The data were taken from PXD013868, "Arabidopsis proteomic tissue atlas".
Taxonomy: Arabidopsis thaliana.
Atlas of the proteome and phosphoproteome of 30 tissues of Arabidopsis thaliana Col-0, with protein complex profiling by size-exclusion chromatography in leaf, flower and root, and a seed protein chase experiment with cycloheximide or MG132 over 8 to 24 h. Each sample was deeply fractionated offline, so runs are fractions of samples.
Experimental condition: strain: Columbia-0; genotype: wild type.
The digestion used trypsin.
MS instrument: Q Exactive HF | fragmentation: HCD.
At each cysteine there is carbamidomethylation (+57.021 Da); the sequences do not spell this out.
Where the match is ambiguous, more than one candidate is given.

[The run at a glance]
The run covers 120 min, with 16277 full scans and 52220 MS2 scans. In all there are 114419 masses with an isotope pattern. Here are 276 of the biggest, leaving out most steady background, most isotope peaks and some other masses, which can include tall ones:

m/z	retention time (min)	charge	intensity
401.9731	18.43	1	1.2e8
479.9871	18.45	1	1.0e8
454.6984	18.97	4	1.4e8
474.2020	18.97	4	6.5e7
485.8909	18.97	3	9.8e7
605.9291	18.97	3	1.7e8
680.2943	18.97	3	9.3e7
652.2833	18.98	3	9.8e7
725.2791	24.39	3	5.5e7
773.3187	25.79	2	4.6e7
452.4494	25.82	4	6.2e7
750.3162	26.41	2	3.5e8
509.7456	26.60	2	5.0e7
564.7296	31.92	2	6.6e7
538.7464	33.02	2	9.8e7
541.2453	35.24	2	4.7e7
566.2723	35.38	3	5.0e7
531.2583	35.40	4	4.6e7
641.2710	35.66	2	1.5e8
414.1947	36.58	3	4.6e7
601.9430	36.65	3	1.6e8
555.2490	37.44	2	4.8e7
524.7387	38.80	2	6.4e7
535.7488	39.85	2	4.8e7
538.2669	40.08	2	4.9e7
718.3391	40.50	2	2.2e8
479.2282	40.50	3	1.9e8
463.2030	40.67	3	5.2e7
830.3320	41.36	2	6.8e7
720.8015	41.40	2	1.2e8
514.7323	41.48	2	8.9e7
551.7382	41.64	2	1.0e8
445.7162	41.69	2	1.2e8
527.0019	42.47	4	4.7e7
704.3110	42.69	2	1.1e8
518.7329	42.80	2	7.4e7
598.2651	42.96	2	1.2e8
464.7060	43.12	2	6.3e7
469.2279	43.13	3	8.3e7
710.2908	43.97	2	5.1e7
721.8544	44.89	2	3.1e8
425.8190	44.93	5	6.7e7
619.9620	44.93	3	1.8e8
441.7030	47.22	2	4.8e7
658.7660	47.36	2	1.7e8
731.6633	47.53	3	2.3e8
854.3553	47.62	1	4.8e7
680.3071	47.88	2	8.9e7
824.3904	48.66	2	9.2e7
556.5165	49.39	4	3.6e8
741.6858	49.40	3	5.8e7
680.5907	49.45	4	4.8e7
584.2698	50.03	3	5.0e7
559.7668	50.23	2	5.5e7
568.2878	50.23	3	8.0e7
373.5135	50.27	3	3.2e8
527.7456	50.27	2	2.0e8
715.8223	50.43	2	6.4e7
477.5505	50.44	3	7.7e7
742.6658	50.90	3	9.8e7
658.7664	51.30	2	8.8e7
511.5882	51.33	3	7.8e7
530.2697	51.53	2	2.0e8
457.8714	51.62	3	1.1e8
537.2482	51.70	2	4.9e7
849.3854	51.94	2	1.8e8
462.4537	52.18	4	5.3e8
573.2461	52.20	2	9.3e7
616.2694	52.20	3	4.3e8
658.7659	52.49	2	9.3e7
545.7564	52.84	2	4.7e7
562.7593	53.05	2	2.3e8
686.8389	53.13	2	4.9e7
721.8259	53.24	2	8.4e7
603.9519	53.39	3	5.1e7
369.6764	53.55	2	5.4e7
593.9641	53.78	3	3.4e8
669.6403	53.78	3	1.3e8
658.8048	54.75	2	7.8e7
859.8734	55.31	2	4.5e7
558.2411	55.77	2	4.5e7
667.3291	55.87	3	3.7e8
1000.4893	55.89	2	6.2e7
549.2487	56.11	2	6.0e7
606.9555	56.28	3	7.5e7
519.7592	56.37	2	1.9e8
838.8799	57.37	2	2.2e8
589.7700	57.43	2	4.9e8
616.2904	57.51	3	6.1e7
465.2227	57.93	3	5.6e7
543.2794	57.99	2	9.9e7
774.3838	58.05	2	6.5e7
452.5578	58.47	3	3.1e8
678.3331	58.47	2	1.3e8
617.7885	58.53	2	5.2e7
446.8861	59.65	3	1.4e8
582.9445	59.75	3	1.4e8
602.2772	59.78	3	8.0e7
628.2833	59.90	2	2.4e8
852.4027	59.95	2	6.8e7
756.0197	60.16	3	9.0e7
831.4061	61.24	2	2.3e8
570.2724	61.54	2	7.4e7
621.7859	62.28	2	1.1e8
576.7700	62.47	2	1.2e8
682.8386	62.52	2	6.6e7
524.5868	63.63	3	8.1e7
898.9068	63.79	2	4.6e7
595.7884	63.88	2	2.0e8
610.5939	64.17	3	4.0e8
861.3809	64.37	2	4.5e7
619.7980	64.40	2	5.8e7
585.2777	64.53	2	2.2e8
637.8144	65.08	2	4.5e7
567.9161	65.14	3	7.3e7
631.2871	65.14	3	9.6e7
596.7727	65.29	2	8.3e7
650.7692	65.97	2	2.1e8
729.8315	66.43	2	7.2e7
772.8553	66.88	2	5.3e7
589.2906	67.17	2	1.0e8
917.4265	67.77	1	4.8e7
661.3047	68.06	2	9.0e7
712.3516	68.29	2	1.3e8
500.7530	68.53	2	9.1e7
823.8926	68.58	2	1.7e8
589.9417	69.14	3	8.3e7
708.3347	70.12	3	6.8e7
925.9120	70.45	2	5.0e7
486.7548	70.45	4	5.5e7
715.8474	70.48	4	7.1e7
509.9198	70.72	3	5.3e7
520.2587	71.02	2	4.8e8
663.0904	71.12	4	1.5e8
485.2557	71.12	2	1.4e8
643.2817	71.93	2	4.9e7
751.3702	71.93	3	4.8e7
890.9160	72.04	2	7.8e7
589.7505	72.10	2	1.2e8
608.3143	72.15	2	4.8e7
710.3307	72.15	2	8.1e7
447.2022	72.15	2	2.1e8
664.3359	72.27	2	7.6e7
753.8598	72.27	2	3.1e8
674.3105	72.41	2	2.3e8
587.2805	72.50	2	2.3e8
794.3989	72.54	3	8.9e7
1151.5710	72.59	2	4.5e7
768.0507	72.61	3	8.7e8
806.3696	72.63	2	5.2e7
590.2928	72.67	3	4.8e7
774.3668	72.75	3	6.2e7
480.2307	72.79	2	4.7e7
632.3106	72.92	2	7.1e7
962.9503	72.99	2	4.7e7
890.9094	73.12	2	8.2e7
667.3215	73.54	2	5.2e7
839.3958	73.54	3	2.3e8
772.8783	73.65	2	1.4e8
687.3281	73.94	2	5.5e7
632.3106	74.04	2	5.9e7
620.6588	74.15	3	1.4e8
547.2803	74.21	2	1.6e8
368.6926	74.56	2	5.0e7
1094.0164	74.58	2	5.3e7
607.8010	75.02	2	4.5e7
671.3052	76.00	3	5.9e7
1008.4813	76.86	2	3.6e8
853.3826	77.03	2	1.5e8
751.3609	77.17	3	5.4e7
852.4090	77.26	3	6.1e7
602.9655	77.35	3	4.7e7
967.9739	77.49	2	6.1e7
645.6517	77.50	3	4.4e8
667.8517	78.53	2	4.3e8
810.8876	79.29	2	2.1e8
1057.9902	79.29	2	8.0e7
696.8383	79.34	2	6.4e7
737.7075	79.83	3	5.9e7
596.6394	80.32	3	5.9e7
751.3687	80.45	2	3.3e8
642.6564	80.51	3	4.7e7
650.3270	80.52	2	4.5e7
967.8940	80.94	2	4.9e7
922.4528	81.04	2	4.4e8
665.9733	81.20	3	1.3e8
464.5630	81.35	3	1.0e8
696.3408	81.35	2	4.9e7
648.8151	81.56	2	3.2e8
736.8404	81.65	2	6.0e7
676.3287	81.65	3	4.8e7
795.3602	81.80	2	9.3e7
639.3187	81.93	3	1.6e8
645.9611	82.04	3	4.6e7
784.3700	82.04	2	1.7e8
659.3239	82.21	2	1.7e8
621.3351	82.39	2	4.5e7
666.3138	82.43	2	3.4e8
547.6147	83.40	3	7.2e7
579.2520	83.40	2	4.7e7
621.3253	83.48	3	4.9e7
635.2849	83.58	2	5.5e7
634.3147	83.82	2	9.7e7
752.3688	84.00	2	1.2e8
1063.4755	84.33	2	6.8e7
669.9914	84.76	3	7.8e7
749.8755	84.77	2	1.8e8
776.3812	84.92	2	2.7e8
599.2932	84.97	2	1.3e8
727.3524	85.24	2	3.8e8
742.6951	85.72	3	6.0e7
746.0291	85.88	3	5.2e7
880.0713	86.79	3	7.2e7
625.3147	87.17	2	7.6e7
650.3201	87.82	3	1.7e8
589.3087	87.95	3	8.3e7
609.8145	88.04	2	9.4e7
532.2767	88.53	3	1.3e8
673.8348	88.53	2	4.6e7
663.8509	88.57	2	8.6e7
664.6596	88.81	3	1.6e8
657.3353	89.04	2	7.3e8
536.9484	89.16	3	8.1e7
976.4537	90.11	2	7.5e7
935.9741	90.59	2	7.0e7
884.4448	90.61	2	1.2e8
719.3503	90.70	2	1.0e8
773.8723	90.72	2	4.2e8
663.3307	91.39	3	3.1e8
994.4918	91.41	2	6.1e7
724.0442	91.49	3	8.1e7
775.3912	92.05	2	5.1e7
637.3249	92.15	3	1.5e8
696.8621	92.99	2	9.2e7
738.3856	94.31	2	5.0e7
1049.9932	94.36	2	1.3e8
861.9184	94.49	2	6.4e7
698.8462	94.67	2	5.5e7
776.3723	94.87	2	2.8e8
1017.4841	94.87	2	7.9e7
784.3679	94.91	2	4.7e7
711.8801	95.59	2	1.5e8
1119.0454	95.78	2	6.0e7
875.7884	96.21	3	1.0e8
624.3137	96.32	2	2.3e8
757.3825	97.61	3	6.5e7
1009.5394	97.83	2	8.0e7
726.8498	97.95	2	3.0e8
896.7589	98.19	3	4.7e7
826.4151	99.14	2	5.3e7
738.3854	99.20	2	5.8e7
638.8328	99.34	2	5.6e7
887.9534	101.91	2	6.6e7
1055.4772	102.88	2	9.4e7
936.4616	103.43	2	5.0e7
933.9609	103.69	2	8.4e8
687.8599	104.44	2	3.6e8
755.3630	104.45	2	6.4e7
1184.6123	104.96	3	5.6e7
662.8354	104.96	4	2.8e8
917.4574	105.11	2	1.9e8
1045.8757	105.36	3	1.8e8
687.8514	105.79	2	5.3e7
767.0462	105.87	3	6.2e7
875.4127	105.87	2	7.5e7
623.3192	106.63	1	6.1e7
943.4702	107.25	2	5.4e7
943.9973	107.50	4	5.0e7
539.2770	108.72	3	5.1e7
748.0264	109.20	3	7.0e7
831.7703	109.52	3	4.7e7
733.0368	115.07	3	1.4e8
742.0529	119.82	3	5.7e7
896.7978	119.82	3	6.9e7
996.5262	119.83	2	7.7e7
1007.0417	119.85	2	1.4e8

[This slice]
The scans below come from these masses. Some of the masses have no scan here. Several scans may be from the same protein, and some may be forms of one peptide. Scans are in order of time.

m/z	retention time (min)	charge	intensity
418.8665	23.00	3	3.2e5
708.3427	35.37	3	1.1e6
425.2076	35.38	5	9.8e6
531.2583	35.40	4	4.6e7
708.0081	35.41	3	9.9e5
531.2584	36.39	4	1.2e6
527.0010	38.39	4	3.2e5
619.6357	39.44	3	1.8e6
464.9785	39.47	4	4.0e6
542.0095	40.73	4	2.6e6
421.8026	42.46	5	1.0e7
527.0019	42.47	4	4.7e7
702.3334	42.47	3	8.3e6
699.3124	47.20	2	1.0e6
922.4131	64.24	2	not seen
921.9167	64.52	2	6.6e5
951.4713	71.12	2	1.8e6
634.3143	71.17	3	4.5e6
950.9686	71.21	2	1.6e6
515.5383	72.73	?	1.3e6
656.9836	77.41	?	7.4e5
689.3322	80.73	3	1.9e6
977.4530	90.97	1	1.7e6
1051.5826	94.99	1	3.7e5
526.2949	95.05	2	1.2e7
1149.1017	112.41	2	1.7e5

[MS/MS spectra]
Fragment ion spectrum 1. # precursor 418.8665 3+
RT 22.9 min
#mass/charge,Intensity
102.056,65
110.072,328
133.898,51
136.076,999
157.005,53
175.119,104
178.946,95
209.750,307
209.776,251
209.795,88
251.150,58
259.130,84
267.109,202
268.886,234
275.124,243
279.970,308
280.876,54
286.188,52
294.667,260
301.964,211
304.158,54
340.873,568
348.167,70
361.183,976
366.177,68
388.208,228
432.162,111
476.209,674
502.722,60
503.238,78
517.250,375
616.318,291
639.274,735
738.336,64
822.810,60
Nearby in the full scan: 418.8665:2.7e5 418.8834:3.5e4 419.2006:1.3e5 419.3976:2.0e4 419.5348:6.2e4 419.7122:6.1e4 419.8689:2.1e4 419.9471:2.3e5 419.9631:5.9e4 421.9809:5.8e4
Explained peaks: y1 +R at 175.119, y2 +E at 304.158, y3 +G at 361.183, y4 +D at 476.209, y5 +Y at 639.274, y6 +V at 738.336, y8 2+ +HE at 502.722, b2 +IH at 251.150, b3 +H at 388.208, b4 +E at 517.250, b4 2+ at 259.130, b5 +V at 616.318, internal HE at 267.109, internal HH at 275.124, internal HEV-H2O at 348.167, internal HEV at 366.177, internal HHEV at 503.238, Imm-E at 102.056, Imm-H at 110.072, Imm-Y at 136.076
Rank 1: IHHEVYDGER, firm, 99%

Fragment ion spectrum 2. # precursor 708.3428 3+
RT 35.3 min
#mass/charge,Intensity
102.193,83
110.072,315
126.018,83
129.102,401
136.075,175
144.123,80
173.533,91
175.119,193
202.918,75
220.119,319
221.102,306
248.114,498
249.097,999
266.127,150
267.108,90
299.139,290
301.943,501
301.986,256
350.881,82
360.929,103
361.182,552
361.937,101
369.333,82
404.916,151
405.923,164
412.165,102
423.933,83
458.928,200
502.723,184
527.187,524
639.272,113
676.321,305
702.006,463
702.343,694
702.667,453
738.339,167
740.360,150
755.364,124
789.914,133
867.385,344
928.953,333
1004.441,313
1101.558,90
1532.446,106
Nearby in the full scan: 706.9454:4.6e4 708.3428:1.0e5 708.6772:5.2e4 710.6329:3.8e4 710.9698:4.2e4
Explained peaks: y1 +R at 175.119, y3 +GE at 361.182, y5 +YD at 639.272, y6 +V at 738.339, y7 +E at 867.385, y8 +H at 1004.441, y8 2+ at 502.723, y11 2+ +PIH at 676.321, y12 2+ +K at 740.360, y13 2+ +V at 789.914, y15 2+ +YD at 928.953, b2 +QH at 266.127, b2-H2O at 248.114, b2-NH3 at 249.097, b3-NH3 at 412.165, b4-NH3 at 527.187, b9-NH3 at 1101.558, precursor-H2O 3+ at 702.006, internal HE at 267.108, Imm-H at 110.072, Imm-Y at 136.075, precursor-H2O 3+ M+1 at 702.343
Rank 1: QHYDVKPIHHEVYDGER picked at isotope +1, firm, 98%

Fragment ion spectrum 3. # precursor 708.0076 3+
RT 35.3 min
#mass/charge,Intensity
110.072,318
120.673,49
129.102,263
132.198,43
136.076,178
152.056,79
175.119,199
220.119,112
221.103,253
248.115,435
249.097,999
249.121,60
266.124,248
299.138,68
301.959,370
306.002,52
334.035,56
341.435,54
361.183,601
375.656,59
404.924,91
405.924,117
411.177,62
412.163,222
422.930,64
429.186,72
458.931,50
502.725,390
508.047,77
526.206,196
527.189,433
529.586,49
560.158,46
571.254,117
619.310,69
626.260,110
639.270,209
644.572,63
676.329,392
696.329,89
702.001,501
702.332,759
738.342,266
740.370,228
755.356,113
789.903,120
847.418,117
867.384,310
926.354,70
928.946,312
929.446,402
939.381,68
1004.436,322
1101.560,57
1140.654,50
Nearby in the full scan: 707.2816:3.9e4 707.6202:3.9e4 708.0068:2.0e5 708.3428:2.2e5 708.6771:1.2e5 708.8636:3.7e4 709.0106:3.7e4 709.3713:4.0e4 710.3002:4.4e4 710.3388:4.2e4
Relative to scan 1, the neutral mass is about 867.42 Da heavier. The peaks in common include scan 1's y1, y3, y5, y6 and y8 2+.
Explained peaks: y1 +R at 175.119, y3 +GE at 361.183, y5 +YD at 639.270, y6 +V at 738.342, y7 +E at 867.384, y8 +H at 1004.436, y8 2+ at 502.725, y9 2+ +H at 571.254, y11 2+ +PI at 676.329, y12 2+ +K at 740.370, y13 2+ +V at 789.903, y14 2+ +D at 847.418, y15 2+ +Y at 928.946, b2 +QH at 266.124, b3 +Y at 429.186, b2-H2O at 248.115, b2-NH3 at 249.097, b3-H2O at 411.177, b3-NH3 at 412.163, b4-H2O at 526.206, b4-NH3 at 527.189, b5-NH3 at 626.260, b10-H2O 2+ at 619.310, precursor-H2O 3+ at 702.001, precursor-NH3 3+ at 702.332, Imm-H at 110.072, Imm-Y at 136.076, y15 2+ M+1 at 929.446
Rank 1: QHYDVKPIHHEVYDGER, firm, 99%

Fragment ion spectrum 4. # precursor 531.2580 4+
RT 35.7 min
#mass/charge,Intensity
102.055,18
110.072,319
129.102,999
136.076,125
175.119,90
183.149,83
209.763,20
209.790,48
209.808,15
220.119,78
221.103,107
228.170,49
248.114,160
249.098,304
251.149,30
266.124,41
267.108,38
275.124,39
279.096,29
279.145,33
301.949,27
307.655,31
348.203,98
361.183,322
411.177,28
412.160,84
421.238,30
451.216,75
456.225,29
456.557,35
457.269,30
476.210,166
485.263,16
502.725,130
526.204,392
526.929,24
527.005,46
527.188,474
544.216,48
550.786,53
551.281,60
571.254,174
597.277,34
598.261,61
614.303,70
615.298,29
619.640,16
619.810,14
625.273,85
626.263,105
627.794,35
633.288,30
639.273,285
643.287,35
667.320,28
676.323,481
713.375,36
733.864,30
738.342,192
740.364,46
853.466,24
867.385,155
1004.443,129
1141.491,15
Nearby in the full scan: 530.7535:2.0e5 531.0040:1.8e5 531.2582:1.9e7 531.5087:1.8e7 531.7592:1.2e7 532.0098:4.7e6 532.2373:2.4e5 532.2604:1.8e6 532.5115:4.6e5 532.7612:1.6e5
The same neutral mass as scan 3, in a different charge state and at about the same time. Shared peaks include that scan's y5, y6, y7, y8, y8 2+, y9 2+, y11 2+ and y12 2+.
Explained peaks: y1 +R at 175.119, y3 +GE at 361.183, y4 +D at 476.210, y5 +Y at 639.273, y6 +V at 738.342, y7 +E at 867.385, y8 +H at 1004.443, y8 2+ at 502.725, y9 +H at 1141.491, y9 2+ at 571.254, y10 2+ +I at 627.794, y11 2+ +P at 676.323, y11 3+ at 451.216, y12 2+ +K at 740.364, y15 3+ +YDV at 619.640, b2 +QH at 266.124, b4 +YD at 544.216, b5 +V at 643.287, y11-H2O 2+ at 667.320, b2-H2O at 248.114, b2-NH3 at 249.098, b3-H2O at 411.177, b3-NH3 at 412.160, b4-H2O at 526.204, b4-NH3 at 527.188, b5-H2O at 625.273, b5-NH3 at 626.263, b9-H2O 2+ at 550.786, b9-NH3 2+ at 551.281, b10-NH3 2+ at 619.810, b12-NH3 2+ at 733.864, precursor-NH3 4+ at 527.005, internal VK at 228.170, internal IH at 251.149, internal HE at 267.108, internal HH at 275.124, internal YD at 279.096, internal PIH at 348.203, internal PIHH at 485.263, internal PIHHE at 614.303, internal PIHHEV at 713.375, Imm-E at 102.055, Imm-H at 110.072, Imm-Y at 136.076
Rank 1: QHYDVKPIHHEVYDGER, firm, 99%

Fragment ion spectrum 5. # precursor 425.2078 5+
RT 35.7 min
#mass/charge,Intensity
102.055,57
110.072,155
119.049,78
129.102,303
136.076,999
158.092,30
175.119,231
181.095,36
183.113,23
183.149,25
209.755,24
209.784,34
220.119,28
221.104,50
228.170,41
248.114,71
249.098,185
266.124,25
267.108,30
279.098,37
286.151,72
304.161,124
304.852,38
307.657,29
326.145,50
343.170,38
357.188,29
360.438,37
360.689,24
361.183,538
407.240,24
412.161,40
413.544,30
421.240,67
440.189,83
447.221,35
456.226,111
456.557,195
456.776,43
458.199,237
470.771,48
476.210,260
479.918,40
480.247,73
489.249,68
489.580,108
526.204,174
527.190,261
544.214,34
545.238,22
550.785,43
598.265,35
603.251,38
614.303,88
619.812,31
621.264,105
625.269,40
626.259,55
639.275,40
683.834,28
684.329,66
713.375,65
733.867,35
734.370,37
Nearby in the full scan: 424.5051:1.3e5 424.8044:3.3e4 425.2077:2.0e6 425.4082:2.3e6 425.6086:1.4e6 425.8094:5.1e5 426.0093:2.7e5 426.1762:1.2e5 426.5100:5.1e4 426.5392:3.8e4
The same neutral mass as scan 4, in a different charge state and at about the same time. The peaks in common include that scan's b2, b4, y1, y3, y4 and y5.
Explained peaks: y1 +R at 175.119, y2 +E at 304.161, y3 +G at 361.183, y3 2+ at 181.095, y4 +D at 476.210, y5 +Y at 639.275, b2 +QH at 266.124, b4 +YD at 544.214, y1-NH3 at 158.092, y2-H2O at 286.151, y3-H2O at 343.170, y4-H2O at 458.199, y5-H2O at 621.264, b2-H2O at 248.114, b2-NH3 at 249.098, b3-NH3 at 412.161, b4-H2O at 526.204, b4-NH3 at 527.190, b5-H2O at 625.269, b5-NH3 at 626.259, b9-H2O 2+ at 550.785, b10-NH3 2+ at 619.812, b11-H2O 2+ at 683.834, b11-NH3 2+ at 684.329, b12-NH3 2+ at 733.867, internal VK at 228.170, internal HE at 267.108, internal YD at 279.098, internal PIHHE at 614.303, internal PIHHEV at 713.375, Imm-E at 102.055, Imm-H at 110.072, Imm-Y at 136.076, b12-NH3 2+ M+1 at 734.370
Rank 1: QHYDVKPIHHEVYDGER, good, 90%

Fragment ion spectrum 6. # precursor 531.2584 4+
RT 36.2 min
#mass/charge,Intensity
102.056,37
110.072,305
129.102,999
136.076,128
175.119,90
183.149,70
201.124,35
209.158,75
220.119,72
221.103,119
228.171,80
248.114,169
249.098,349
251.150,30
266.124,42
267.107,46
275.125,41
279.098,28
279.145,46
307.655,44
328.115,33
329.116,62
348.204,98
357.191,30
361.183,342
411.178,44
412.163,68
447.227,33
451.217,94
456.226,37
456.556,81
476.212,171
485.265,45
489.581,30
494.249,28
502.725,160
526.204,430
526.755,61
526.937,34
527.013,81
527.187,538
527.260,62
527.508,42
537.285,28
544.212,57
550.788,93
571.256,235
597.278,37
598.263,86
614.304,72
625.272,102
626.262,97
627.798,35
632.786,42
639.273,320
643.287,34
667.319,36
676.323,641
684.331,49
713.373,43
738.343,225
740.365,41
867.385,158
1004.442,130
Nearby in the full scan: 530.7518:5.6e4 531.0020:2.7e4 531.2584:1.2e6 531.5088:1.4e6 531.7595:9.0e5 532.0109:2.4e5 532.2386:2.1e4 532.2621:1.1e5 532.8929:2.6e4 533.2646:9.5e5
Same precursor as scan 4. Recurring here: that scan's y7, y8, y8 2+, y9 2+, y10 2+, y11 2+, y11 3+ and y12 2+.
Explained peaks: y1 +R at 175.119, y3 +GE at 361.183, y4 +D at 476.212, y5 +Y at 639.273, y6 +V at 738.343, y7 +E at 867.385, y8 +H at 1004.442, y8 2+ at 502.725, y9 2+ +H at 571.256, y10 2+ +I at 627.798, y11 2+ +P at 676.323, y11 3+ at 451.217, y12 2+ +K at 740.365, y13 3+ +V at 526.937, b2 +QH at 266.124, b4 +YD at 544.212, b5 +V at 643.287, y11-H2O 2+ at 667.319, b2-H2O at 248.114, b2-NH3 at 249.098, b3-H2O at 411.178, b3-NH3 at 412.163, b4-H2O at 526.204, b4-NH3 at 527.187, b5-H2O at 625.272, b5-NH3 at 626.262, b9-H2O 2+ at 550.788, b11-NH3 2+ at 684.331, precursor-H2O 4+ at 526.755, internal VK at 228.171, internal IH at 251.150, internal HE at 267.107, internal HH at 275.125, internal YD at 279.098, internal PIH at 348.204, internal PIHH at 485.265, internal PIHHE at 614.304, internal PIHHEV at 713.373, Imm-E at 102.056, Imm-H at 110.072, Imm-Y at 136.076
Rank 1: QHYDVKPIHHEVYDGER, firm, 99%

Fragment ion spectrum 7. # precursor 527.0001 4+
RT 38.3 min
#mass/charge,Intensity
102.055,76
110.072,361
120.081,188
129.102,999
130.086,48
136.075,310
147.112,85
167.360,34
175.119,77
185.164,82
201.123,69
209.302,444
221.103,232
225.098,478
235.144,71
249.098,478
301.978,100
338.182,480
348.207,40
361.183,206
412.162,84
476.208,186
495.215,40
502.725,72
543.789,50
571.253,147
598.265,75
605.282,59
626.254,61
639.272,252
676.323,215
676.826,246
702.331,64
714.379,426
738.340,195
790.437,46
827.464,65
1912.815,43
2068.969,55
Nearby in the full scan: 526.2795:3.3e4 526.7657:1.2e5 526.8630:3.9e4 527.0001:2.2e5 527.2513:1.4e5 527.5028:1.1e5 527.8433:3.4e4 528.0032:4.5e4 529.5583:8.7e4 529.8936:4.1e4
Relative to scan 3, the neutral mass is about 17.03 Da lighter. Recurring here: that scan's y1, y3, y5, y6, y8 2+, y9 2+ and y11 2+. Shifted by that mass: scan 3's b2 to 249.098, b3 to 412.162.
Explained peaks: y1 +R at 175.119, y3 +GE at 361.183, y4 +D at 476.208, y5 +Y at 639.272, y6 +V at 738.340, y8 2+ +HE at 502.725, y9 2+ +H at 571.253, y11 2+ +PI at 676.323, b2 +(-17.03)-QH at 249.098, b3 +Y at 412.162, b5 +DV at 626.254, a2 at 221.103, a5 at 598.265, precursor 3+ at 702.331, Imm-E at 102.055, Imm-H at 110.072, Imm-Y at 136.075, y11 2+ M+1 at 676.826
Rank 1: (-17.03)-QHYDVKPIHHEVYDGER, firm, 99%

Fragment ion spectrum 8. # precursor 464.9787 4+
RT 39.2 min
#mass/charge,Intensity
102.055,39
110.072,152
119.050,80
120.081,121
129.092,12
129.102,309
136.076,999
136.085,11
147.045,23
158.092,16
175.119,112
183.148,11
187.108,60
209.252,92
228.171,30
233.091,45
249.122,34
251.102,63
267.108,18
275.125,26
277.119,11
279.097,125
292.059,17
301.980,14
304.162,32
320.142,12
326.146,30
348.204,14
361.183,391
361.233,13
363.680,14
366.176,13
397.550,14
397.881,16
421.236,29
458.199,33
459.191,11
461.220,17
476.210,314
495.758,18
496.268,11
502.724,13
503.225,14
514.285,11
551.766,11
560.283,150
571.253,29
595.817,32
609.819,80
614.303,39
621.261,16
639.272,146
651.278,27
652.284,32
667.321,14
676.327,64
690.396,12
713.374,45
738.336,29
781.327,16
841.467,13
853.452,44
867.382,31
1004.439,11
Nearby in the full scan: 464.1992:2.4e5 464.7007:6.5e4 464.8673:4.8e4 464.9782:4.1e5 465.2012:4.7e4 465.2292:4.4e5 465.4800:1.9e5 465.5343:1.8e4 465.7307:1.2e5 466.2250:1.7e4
Compared with scan 3, this peptide measures about 265.12 Da lighter. Shared peaks include scan 3's y3, y5, y6, y7, y8, y8 2+, y9 2+ and y11 2+.
Explained peaks: y1 +R at 175.119, y2 +E at 304.162, y3 +G at 361.183, y4 +D at 476.210, y5 +Y at 639.272, y5 2+ at 320.142, y6 +V at 738.336, y7 +E at 867.382, y8 +H at 1004.439, y8 2+ at 502.724, y9 2+ +H at 571.253, y11 2+ +PI at 676.327, b2 +YD at 279.097, b7 at 853.452, b8 2+ +H at 495.758, b9 2+ +E at 560.283, b10 2+ +V at 609.819, y1-NH3 at 158.092, y4-H2O at 458.199, y5-H2O at 621.261, y11-H2O 2+ at 667.321, b9-NH3 2+ at 551.766, a2 at 251.102, internal VK at 228.171, internal HE at 267.108, internal HH at 275.125, internal PIH at 348.204, internal HEV at 366.176, internal PIHHE at 614.303, internal PIHHEV at 713.374, Imm-E at 102.055, Imm-H at 110.072, Imm-Y at 136.076, y8 2+ M+1 at 503.225
Rank 1: YDVKPIHHEVYDGER, firm, 99%

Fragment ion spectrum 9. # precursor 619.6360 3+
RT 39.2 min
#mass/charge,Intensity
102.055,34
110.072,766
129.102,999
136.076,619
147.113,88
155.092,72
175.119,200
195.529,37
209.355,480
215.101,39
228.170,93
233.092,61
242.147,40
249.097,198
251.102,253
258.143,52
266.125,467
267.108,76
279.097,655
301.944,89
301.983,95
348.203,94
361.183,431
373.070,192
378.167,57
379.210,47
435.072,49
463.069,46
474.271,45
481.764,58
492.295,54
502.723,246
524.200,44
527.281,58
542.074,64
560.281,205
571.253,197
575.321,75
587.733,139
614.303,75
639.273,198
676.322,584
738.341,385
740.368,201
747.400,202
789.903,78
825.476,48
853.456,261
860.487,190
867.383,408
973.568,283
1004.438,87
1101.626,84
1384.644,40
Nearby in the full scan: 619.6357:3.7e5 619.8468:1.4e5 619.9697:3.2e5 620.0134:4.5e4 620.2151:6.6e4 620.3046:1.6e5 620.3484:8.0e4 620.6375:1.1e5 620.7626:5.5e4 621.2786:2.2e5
Same neutral mass as scan 8, in a different charge state and at about the same time. Shared peaks include that scan's y3, y5, y6, y7, y8, y8 2+, y9 2+ and y11 2+.
Explained peaks: y1 +R at 175.119, y3 +GE at 361.183, y5 +YD at 639.273, y6 +V at 738.341, y7 +E at 867.383, y8 +H at 1004.438, y8 2+ at 502.723, y9 2+ +H at 571.253, y11 2+ +PI at 676.322, y12 2+ +K at 740.368, y13 2+ +V at 789.903, b2 +YD at 279.097, b3 +V at 378.167, b7 at 853.456, b9 2+ +HE at 560.281, a2 at 251.102, internal DV at 215.101, internal VK at 228.170, internal HE-H2O at 249.097, internal HE at 267.108, internal PIH at 348.203, internal PIHHE at 614.303, Imm-E at 102.055, Imm-H at 110.072, Imm-Y at 136.076
Rank 1: YDVKPIHHEVYDGER, firm, 99%

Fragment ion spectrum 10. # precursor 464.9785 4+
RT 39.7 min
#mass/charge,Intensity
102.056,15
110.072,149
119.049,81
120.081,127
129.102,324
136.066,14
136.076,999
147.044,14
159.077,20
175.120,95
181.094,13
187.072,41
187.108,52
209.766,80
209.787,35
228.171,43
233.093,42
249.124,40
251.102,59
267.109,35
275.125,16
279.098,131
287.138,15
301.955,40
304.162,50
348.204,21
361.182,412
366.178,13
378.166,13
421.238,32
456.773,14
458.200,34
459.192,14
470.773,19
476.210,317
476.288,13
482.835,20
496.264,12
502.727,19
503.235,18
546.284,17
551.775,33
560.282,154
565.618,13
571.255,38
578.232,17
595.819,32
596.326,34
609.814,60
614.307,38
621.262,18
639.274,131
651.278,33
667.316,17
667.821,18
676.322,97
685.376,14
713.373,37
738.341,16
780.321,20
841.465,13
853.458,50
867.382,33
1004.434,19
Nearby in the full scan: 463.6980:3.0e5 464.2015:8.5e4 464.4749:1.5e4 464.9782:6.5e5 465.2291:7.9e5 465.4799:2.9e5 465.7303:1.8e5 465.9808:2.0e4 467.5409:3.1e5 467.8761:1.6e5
Same precursor as scan 8. Recurring here: that scan's y4, y5, y6, y7, y8, y8 2+, y9 2+ and y11 2+.
Explained peaks: y1 +R at 175.120, y2 +E at 304.162, y3 +G at 361.182, y3 2+ at 181.094, y4 +D at 476.210, y5 +Y at 639.274, y6 +V at 738.341, y7 +E at 867.382, y8 +H at 1004.434, y8 2+ at 502.727, y9 2+ +H at 571.255, y11 2+ +PI at 676.322, b2 +YD at 279.098, b3 +V at 378.166, b7 at 853.458, b9 2+ +HE at 560.282, b10 2+ +V at 609.814, y2-NH3 at 287.138, y4-H2O at 458.200, y5-H2O at 621.262, y11-H2O 2+ at 667.316, b9-NH3 2+ at 551.775, a2 at 251.102, internal GE-CO at 159.077, internal GE at 187.072, internal VK at 228.171, internal HE at 267.109, internal HH at 275.125, internal PIH at 348.204, internal HEV at 366.178, internal HHEV at 503.235, internal PIHHE at 614.307, internal PIHHEV at 713.373, Imm-E at 102.056, Imm-H at 110.072, Imm-Y at 136.076, y11-H2O 2+ M+1 at 667.821
Rank 1: YDVKPIHHEVYDGER, firm, 99%

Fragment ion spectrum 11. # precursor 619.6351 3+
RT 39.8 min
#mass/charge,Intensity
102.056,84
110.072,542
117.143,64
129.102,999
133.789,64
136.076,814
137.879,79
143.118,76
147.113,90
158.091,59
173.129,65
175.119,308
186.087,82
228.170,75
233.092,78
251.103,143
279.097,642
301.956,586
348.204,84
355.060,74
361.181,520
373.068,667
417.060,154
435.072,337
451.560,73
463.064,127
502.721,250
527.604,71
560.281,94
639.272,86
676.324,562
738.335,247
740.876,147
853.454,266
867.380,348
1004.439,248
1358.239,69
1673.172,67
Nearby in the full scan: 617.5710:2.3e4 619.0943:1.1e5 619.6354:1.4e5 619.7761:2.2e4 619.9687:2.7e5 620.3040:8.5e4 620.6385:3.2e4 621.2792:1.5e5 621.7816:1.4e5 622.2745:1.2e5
Same neutral mass as scan 10, at another charge and at about the same time. Shared peaks include that scan's y1, y3, y5, y6, y7, y8, y8 2+ and y11 2+.
Explained peaks: y1 +R at 175.119, y3 +GE at 361.181, y5 +YD at 639.272, y6 +V at 738.335, y7 +E at 867.380, y8 +H at 1004.439, y8 2+ at 502.721, y11 2+ +PIH at 676.324, b2 +YD at 279.097, b7 at 853.454, b9 2+ +HE at 560.281, y1-NH3 at 158.091, a2 at 251.103, internal VK at 228.170, internal PIH at 348.204, Imm-E at 102.056, Imm-H at 110.072, Imm-Y at 136.076
Rank 1: YDVKPIHHEVYDGER, firm, 99%

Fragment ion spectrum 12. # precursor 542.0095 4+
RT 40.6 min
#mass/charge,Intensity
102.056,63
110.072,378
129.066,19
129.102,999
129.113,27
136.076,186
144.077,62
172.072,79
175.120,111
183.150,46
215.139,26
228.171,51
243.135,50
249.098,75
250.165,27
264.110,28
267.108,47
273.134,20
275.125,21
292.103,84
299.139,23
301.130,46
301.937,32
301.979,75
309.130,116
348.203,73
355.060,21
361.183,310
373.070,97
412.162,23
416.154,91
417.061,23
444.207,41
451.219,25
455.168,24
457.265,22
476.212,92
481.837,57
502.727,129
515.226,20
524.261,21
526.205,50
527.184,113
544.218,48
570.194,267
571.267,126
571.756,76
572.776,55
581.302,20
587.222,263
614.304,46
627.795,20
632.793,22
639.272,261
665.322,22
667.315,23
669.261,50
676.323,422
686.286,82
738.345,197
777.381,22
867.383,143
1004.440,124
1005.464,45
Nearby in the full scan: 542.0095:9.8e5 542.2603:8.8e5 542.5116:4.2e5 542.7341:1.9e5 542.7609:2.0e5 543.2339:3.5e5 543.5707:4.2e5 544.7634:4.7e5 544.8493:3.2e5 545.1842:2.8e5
Compared with scan 6, the neutral mass is about 43.00 Da heavier. Recurring here: that scan's y5, y6, y7, y8, y8 2+, y10 2+, y11 2+ and y11 3+. Moved by the same mass: scan 6's b2 to 309.130, b4 to 587.222, b5 to 686.286.
Explained peaks: y1 +R at 175.120, y3 +GE at 361.183, y4 +D at 476.212, y5 +Y at 639.272, y6 +V at 738.345, y7 +E at 867.383, y8 +H at 1004.440, y8 2+ at 502.727, y10 2+ +IH at 627.795, y11 2+ +P at 676.323, y11 3+ at 451.219, y16 3+ at 665.322, b1 +(+43.01)-Q at 172.072, b2 +H at 309.130, b4 +YD at 587.222, b5 +V at 686.286, b9 2+ at 581.302, y11-H2O 2+ at 667.315, b2-NH3 at 292.103, b3-NH3 at 455.168, b4-NH3 at 570.194, b5-NH3 at 669.261, b9-NH3 2+ at 572.776, a1 at 144.077, a3 at 444.207, internal VK at 228.171, internal HE-H2O at 249.098, internal HE at 267.108, internal HY-CO at 273.134, internal HH at 275.125, internal HY at 301.130, internal PIH at 348.203, internal HYD at 416.154, internal HYDV at 515.226, internal PIHHE at 614.304, Imm-E at 102.056, Imm-H at 110.072, Imm-R at 129.113, Imm-Y at 136.076
Rank 1: (+43.01)-QHYDVKPIHHEVYDGER, fair, 75%

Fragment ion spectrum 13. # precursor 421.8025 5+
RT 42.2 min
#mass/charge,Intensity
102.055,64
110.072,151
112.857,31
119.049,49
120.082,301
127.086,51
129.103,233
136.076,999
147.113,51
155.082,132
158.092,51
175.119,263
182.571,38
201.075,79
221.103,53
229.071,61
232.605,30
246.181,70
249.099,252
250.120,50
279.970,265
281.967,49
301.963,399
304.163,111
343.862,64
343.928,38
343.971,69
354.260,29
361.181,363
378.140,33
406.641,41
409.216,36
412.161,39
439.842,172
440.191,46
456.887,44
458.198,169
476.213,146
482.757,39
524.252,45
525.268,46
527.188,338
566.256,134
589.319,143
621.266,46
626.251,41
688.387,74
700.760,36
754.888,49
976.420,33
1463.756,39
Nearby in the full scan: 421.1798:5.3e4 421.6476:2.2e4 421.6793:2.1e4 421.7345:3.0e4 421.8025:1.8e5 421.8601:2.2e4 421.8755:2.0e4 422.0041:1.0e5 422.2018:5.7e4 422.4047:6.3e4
The same neutral mass as scan 7, in a different charge state, but 4 min later. The peaks in common include that scan's b2, b3, b5, y1, y3 and y4.
Explained peaks: y1 +R at 175.119, y2 +E at 304.163, y3 +G at 361.181, y4 +D at 476.213, b2 +(-17.03)-QH at 249.099, b3 +Y at 412.161, b4 +D at 527.188, b5 +V at 626.251, b8 2+ +KPI at 482.757, y1-NH3 at 158.092, y4-H2O at 458.198, y5-H2O at 621.266, a2 at 221.103, Imm-E at 102.055, Imm-H at 110.072, Imm-Y at 136.076
Rank 1: (-17.03)-QHYDVKPIHHEVYDGER, firm, 99%

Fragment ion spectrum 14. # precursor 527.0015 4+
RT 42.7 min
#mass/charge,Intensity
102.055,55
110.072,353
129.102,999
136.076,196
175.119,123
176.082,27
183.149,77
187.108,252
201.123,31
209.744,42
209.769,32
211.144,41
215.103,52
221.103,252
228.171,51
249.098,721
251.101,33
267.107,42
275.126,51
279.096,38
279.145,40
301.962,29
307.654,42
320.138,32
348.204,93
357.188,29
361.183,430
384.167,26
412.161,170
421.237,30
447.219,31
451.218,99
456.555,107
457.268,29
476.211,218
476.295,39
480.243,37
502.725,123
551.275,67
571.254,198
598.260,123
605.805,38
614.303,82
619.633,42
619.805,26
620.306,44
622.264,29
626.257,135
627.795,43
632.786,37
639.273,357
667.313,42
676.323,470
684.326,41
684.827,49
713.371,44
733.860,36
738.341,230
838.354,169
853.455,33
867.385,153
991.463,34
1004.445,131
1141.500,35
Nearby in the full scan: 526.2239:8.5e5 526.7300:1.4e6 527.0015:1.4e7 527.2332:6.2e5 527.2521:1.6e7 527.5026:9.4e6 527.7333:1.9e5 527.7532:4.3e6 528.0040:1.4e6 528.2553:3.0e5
Same neutral mass as scan 13, at another charge and at about the same time. Recurring here: scan 13's b2, b3, b5, y1, y3 and y4.
Explained peaks: y1 +R at 175.119, y3 +GE at 361.183, y4 +D at 476.211, y5 +Y at 639.273, y5 2+ at 320.138, y6 +V at 738.341, y7 +E at 867.385, y8 +H at 1004.445, y8 2+ at 502.725, y9 +H at 1141.500, y9 2+ at 571.254, y10 2+ +I at 627.795, y11 2+ +P at 676.323, y11 3+ at 451.218, y15 3+ at 619.633, b2 +(-17.03)-QH at 249.098, b3 +Y at 412.161, b5 +DV at 626.257, b9 2+ at 551.275, b10 2+ +H at 619.805, b11 2+ +E at 684.326, b11 3+ at 456.555, b12 2+ +V at 733.860, y11-H2O 2+ at 667.313, a2 at 221.103, a3 at 384.167, a5 at 598.260, internal PI-CO at 183.149, internal DV-CO at 187.108, internal PI at 211.144, internal DV at 215.103, internal VK at 228.171, internal YD-CO at 251.101, internal HE at 267.107, internal HH at 275.126, internal YD at 279.096, internal PIH at 348.204, internal KPIH at 476.295, internal PIHHE at 614.303, internal PIHHEV at 713.371, Imm-E at 102.055, Imm-H at 110.072, Imm-Y at 136.076, b11 2+ M+1 at 684.827
Rank 1: (-17.03)-QHYDVKPIHHEVYDGER, firm, 99%

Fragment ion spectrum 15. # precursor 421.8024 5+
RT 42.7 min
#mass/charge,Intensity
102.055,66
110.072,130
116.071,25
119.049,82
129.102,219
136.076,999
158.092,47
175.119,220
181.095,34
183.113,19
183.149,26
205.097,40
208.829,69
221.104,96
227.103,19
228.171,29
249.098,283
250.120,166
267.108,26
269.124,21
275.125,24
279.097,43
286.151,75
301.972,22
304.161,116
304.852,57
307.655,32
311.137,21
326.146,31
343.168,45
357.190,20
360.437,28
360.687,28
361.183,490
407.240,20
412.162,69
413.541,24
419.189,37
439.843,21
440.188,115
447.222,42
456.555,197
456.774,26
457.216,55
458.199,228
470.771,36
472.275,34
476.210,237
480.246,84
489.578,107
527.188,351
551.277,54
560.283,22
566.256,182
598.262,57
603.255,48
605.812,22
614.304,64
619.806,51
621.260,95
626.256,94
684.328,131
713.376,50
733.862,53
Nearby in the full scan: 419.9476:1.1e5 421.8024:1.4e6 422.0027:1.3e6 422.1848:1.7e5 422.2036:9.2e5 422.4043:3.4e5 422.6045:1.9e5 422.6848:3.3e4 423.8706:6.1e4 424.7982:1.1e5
Same precursor as scan 13. Recurring here: scan 13's b2, b3, b4, b5, y1, y2, y3 and y4.
Explained peaks: y1 +R at 175.119, y2 +E at 304.161, y3 +G at 361.183, y3 2+ at 181.095, y4 +D at 476.210, b2 +(-17.03)-QH at 249.098, b3 +Y at 412.162, b4 +D at 527.188, b5 +V at 626.256, b9 2+ at 551.277, b10 2+ +H at 619.806, b10 3+ at 413.541, b11 2+ +E at 684.328, b11 3+ at 456.555, b12 2+ +V at 733.862, b12 3+ at 489.578, y1-NH3 at 158.092, y2-H2O at 286.151, y3-H2O at 343.168, y4-H2O at 458.199, y5-H2O at 621.260, y5-H2O 2+ at 311.137, a2 at 221.104, a5 at 598.262, internal VK at 228.171, internal HE at 267.108, internal HH at 275.125, internal YD at 279.097, internal PIHHE at 614.304, internal PIHHEV at 713.376, Imm-E at 102.055, Imm-H at 110.072, Imm-Y at 136.076
Rank 1: (-17.03)-QHYDVKPIHHEVYDGER, firm, 99%

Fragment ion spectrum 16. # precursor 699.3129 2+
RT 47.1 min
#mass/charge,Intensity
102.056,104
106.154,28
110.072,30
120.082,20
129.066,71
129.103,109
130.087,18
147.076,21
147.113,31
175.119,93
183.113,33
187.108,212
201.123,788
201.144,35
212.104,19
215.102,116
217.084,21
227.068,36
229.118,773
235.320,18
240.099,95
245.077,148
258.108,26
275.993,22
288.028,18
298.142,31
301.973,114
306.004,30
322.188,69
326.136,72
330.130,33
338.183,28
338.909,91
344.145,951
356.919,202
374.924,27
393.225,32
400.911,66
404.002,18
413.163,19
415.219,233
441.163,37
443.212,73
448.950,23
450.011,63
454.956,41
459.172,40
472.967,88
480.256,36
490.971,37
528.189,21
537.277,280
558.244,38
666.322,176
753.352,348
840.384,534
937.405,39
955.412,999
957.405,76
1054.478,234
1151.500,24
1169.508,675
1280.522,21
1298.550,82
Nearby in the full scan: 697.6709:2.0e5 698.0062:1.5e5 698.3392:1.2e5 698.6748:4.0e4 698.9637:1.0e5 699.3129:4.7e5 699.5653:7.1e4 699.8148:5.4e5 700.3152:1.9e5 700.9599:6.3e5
Explained peaks: y1 +R at 175.119, y2 +F at 322.188, y3 +A at 393.225, y4 +S at 480.256, y5 +G at 537.277, y6 +E at 666.322, y7 +S at 753.352, y8 +S at 840.384, y9 +D at 955.412, y10 +V at 1054.478, y11 +D at 1169.508, y12 +E at 1298.550, b2 +VE at 229.118, b3 +D at 344.145, b4 +V at 443.212, b5 +D at 558.244, y9-H2O at 937.405, y11-H2O at 1151.500, b3-H2O at 326.136, a2 at 201.123, a4 at 415.219, internal DV-CO at 187.108, internal DV at 215.102, internal SE at 217.084, internal ED-H2O at 227.068, internal ED at 245.077, internal DVD at 330.130, internal EDVD at 459.172, Imm-E at 102.056, Imm-F at 120.082
Rank 1: VEDVDSSEGSAFR, firm, 99%

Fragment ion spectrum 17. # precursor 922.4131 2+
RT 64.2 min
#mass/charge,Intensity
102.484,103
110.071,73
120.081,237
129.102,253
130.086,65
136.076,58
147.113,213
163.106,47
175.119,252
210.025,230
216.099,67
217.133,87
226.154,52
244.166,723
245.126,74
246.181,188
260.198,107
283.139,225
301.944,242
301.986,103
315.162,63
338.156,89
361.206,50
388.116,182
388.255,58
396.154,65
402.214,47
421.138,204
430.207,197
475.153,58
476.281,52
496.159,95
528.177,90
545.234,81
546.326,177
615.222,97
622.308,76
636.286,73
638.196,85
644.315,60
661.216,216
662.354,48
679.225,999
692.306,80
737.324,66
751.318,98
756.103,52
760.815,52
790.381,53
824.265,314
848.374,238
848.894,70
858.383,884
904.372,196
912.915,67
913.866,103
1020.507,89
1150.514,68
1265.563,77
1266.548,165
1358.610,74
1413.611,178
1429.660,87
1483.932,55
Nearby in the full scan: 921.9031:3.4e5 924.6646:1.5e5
Explained peaks: y1 +K at 147.113, y2 +L at 260.198, y3 +Q at 388.255, y5 +AS at 546.326, y7 +ED at 790.381, y11 at 1150.514, y12 +D at 1265.563, b2 +FP at 245.126, b4 +GQ at 430.207, b6 +FD at 692.306, y1-H2O at 129.102, y1-NH3 at 130.086, y6-NH3 at 644.315, a2 at 217.133, a4 at 402.214, precursor-NH3 2+ at 912.915, Imm-F at 120.081
Rank 1: FPGQFDGSTDEDASQLK picked at isotope +2, firm, 98%

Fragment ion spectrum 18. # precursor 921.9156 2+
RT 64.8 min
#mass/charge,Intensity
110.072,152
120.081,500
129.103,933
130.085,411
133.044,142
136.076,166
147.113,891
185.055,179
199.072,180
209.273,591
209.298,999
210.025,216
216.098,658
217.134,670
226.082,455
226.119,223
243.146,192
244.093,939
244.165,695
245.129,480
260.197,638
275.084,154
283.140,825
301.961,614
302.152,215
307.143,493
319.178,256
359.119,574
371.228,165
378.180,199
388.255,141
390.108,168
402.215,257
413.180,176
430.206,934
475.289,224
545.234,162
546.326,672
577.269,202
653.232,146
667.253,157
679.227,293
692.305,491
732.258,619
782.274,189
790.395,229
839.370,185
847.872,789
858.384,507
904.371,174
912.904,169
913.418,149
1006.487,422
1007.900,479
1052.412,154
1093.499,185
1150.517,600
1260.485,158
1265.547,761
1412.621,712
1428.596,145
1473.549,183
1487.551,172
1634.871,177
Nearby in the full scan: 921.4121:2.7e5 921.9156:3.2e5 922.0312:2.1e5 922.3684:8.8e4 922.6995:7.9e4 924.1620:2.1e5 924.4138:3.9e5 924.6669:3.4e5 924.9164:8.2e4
Explained peaks: y1 +K at 147.113, y2 +L at 260.197, y3 +Q at 388.255, y4 +S at 475.289, y5 +A at 546.326, y7 +ED at 790.395, y10 +STD at 1093.499, y11 +G at 1150.517, y12 +D at 1265.547, y13 +F at 1412.621, y16 2+ +PGQ at 847.872, b2 +FP at 245.129, b3 +G at 302.152, b4 +Q at 430.206, b5 +F at 577.269, b6 +D at 692.305, y1-H2O at 129.103, y1-NH3 at 130.085, y3-NH3 at 371.228, y16-NH3 2+ at 839.370, b4-NH3 at 413.180, a2 at 217.134, a4 at 402.215, precursor-NH3 2+ at 912.904, internal SQ at 216.098, internal PGQ at 283.140, internal PGQFD at 545.234, Imm-F at 120.081
Rank 1: FPGQFDGSTDEDASQLK picked at isotope +1, firm, 99%

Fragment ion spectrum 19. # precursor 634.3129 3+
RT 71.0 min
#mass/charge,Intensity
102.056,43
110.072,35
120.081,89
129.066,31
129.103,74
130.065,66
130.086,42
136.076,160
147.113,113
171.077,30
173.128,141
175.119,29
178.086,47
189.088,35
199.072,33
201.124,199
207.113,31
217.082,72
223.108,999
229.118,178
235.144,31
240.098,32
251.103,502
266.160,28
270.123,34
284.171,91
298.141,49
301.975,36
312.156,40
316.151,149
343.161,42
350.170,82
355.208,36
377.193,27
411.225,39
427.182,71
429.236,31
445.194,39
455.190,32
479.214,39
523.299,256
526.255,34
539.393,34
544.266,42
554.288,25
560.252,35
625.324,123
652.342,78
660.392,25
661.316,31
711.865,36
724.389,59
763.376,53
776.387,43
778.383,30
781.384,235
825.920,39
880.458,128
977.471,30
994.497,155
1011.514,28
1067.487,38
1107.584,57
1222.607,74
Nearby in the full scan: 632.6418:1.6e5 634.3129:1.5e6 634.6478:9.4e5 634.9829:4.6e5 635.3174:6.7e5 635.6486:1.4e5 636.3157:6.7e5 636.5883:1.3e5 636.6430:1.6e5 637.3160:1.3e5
Explained peaks: y1 +K at 147.113, y2 +H at 284.171, y3 +A at 355.208, y5 +PA at 523.299, y6 +E at 652.342, y7 +E at 781.384, y8 +V at 880.458, y9 +N at 994.497, y10 +L at 1107.584, y10 2+ at 554.288, y11 +D at 1222.607, y13 2+ +SI at 711.865, y14 2+ +E at 776.387, y15 2+ +V at 825.920, b2 +SY at 251.103, b3 +V at 350.170, b4 +E at 479.214, y1-H2O at 129.103, y1-NH3 at 130.086, y2-H2O at 266.160, y7-H2O at 763.376, y9-NH3 at 977.471, b6-H2O at 661.316, a2 at 223.108, internal SI-CO at 173.128, internal ES-CO at 189.088, internal ES-H2O at 199.072, internal SI at 201.124, internal ES at 217.082, internal VE at 229.118, internal EPA at 298.141, internal VES at 316.151, internal DLN at 343.161, internal PAAH at 377.193, internal EEPA at 427.182, internal VESI at 429.236, internal ESID at 445.194, Imm-E at 102.056, Imm-H at 110.072, Imm-Y at 136.076
Rank 1: SYVESIDLNVEEPAAHK, firm, 99%

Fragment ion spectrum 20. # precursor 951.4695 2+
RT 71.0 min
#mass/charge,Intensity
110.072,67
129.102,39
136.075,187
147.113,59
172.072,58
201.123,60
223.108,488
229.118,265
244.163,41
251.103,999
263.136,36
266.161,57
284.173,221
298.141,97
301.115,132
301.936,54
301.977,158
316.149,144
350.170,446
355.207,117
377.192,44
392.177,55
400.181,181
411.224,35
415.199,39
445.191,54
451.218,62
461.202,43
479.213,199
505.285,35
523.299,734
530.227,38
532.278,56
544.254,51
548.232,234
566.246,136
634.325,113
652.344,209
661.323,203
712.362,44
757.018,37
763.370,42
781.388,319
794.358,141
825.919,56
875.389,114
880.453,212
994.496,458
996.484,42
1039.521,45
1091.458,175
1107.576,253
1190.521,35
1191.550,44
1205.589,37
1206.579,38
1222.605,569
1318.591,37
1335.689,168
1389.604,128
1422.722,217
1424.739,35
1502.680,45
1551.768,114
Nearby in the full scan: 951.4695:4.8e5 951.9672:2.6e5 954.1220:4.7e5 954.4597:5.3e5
Explained peaks: y1 +K at 147.113, y2 +H at 284.173, y3 +A at 355.207, y5 +PA at 523.299, y6 +E at 652.344, y7 +E at 781.388, y8 +V at 880.453, y9 +N at 994.496, y10 +L at 1107.576, y11 +D at 1222.605, y12 +I at 1335.689, y13 +S at 1422.722, y14 +E at 1551.768, y15 2+ +V at 825.919, b2 +SY at 251.103, b3 +V at 350.170, b4 +E at 479.213, b5 +S at 566.246, b7 +ID at 794.358, y1-H2O at 129.102, y2-H2O at 266.161, y6-H2O at 634.325, y7-H2O at 763.370, y11-NH3 at 1205.589, b4-H2O at 461.202, b5-H2O at 548.232, b6-H2O at 661.323, a2 at 223.108, a4 at 451.218, internal SI at 201.123, internal VE at 229.118, internal EPA at 298.141, internal VES at 316.149, internal PAAH at 377.192, internal ESID at 445.191, Imm-H at 110.072, Imm-Y at 136.075
Rank 1: SYVESIDLNVEEPAAHK picked at isotope +1, firm, 99%

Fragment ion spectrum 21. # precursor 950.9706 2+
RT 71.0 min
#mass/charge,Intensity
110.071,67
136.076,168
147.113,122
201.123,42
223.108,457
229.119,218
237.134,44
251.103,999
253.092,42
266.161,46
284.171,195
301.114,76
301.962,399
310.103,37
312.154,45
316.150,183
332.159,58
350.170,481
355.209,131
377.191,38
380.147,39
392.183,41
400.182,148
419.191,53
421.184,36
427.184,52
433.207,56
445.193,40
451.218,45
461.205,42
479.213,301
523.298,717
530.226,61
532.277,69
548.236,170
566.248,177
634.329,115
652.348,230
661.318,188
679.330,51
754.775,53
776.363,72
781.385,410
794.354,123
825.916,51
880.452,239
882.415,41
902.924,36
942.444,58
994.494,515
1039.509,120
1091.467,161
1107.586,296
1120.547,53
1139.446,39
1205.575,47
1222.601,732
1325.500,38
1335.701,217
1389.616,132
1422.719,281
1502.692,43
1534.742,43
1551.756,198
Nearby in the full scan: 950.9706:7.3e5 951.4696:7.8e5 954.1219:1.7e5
Same neutral mass as scan 19, at another charge and at about the same time. Recurring here: scan 19's y5, y6, y7, y8, y9, y10, y11 and y15 2+.
Explained peaks: y1 +K at 147.113, y2 +H at 284.171, y3 +A at 355.209, y5 +PA at 523.298, y6 +E at 652.348, y7 +E at 781.385, y8 +V at 880.452, y9 +N at 994.494, y10 +L at 1107.586, y11 +D at 1222.601, y12 +I at 1335.701, y13 +S at 1422.719, y14 +E at 1551.756, y15 2+ +V at 825.916, b2 +SY at 251.103, b3 +V at 350.170, b4 +E at 479.213, b5 +S at 566.248, b6 +I at 679.330, b7 +D at 794.354, b10 +LNV at 1120.547, y2-H2O at 266.161, y6-H2O at 634.329, y11-NH3 at 1205.575, y14-NH3 at 1534.742, b3-H2O at 332.159, b4-H2O at 461.205, b5-H2O at 548.236, b6-H2O at 661.318, a2 at 223.108, a4 at 451.218, precursor-NH3 2+ at 942.444, internal SI at 201.123, internal VE at 229.119, internal VES at 316.150, internal PAAH at 377.191, internal YVE at 392.183, internal EEPA at 427.184, internal ESID at 445.193, Imm-H at 110.071, Imm-Y at 136.076
Rank 1: SYVESIDLNVEEPAAHK, firm, 99%

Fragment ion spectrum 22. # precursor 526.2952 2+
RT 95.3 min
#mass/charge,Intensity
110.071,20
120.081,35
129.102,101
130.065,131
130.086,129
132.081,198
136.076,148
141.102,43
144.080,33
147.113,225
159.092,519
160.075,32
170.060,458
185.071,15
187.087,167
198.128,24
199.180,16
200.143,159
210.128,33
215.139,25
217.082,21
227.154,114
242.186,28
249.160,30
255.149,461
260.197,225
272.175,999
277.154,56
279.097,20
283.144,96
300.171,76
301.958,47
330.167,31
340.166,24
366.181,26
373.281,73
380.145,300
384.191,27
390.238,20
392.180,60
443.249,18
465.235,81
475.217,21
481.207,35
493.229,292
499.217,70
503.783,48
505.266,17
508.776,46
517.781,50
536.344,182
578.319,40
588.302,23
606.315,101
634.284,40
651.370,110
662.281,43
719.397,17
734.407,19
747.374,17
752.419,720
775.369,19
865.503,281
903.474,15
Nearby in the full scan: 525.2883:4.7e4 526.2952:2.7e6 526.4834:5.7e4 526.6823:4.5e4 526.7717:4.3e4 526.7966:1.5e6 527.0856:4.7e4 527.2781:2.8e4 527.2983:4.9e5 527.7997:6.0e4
Explained peaks: y1 +K at 147.113, y2 +I at 260.197, y3 +L at 373.281, y4 +Y at 536.344, y5 +D at 651.370, y6 +T at 752.419, y7 +I at 865.503, b2 +WI at 300.171, y1-H2O at 129.102, y1-NH3 at 130.086, y2-H2O at 242.186, y6-H2O at 734.407, a2 at 272.175, precursor-NH3 2+ at 517.781, internal IT at 215.139, internal TD at 217.082, internal YL-CO at 249.160, internal YL at 277.154, internal DY at 279.097, internal ITD at 330.167, internal TDY at 380.145, internal YLI at 390.238, internal DYL at 392.180, internal ITDY at 493.229, internal DYLI at 505.266, Imm-Y at 136.076, Imm-W at 159.092
Rank 1: WITDYLIK, firm, 99%

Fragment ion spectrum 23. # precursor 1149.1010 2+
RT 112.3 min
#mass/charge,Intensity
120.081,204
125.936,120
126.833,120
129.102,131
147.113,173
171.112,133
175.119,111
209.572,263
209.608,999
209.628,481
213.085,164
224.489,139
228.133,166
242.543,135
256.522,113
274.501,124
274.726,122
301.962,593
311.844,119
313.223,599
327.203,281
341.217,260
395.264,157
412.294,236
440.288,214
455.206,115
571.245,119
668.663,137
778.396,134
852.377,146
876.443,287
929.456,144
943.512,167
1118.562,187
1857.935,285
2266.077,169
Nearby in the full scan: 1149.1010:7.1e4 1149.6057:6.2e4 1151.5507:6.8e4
Explained peaks: y1 +K at 147.113, y8 at 876.443, y10 +EL at 1118.562, y17 at 1857.935, y17 2+ at 929.456, b2 +GI at 171.112, b3 +G at 228.133, b4 +I at 341.217, b5 +V at 440.288, y1-H2O at 129.102, a4 at 313.223
Rank 1: GIGIVPDELDGLELPVTADVM(+15.99)K, good, 90%

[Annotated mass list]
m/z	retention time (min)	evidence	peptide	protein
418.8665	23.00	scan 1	IHHEVYDGER	CYCLASE3
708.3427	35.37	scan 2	QHYDVKPIHHEVYDGER picked at isotope +1	CYCLASE3
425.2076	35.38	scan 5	QHYDVKPIHHEVYDGER	CYCLASE3
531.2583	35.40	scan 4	QHYDVKPIHHEVYDGER	CYCLASE3
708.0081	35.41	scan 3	QHYDVKPIHHEVYDGER	CYCLASE3
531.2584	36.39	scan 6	QHYDVKPIHHEVYDGER	CYCLASE3
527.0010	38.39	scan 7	(-17.03)-QHYDVKPIHHEVYDGER	CYCLASE3
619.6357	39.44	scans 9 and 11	YDVKPIHHEVYDGER	CYCLASE3
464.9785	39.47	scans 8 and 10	YDVKPIHHEVYDGER	CYCLASE3
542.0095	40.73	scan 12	(+43.01)-QHYDVKPIHHEVYDGER (uncertain)	CYCLASE3, if the peptide is right
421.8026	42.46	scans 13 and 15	(-17.03)-QHYDVKPIHHEVYDGER	CYCLASE3
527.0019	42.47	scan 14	(-17.03)-QHYDVKPIHHEVYDGER	CYCLASE3
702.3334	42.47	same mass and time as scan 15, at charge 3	(-17.03)-QHYDVKPIHHEVYDGER	CYCLASE3
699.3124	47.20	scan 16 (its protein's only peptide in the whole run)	VEDVDSSEGSAFR	ENAP1 (rests on one peptide)
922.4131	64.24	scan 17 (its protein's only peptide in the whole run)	FPGQFDGSTDEDASQLK picked at isotope +2	AXL1 (rests on one peptide)
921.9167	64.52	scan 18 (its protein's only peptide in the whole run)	FPGQFDGSTDEDASQLK picked at isotope +1	AXL1 (rests on one peptide)
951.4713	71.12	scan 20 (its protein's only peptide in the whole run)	SYVESIDLNVEEPAAHK picked at isotope +1	AXL1 (rests on one peptide)
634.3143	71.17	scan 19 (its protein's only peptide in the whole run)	SYVESIDLNVEEPAAHK	AXL1 (rests on one peptide)
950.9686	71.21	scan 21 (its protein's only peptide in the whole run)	SYVESIDLNVEEPAAHK	AXL1 (rests on one peptide)
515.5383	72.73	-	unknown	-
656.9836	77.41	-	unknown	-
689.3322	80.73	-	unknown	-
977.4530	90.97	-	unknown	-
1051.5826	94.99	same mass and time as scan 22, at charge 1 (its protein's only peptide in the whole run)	WITDYLIK	At1g75680 (rests on one peptide)
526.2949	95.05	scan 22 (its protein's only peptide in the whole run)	WITDYLIK	At1g75680 (rests on one peptide)
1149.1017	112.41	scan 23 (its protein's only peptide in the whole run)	GIGIVPDELDGLELPVTADVM(+15.99)K	MTERF4 (rests on one peptide)

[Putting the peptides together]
- Scans 1, 2, 3, 4, 5, 6, 7, 8, 9, 10, 11, 13, 14 and 15: 3 peptides of Cyclase-like protein 3 (CYCLASE3, Q94LA9). These scans cover residues 39-55 of its 271 residues. Scan 12 may belong here too.
- Scans 17, 18, 19, 20 and 21: 2 peptides of NEDD8-activating enzyme E1 regulatory subunit AXL (AXL1, Q9ZV69). These scans cover residues 189-205 and 430-446 of its 523 residues.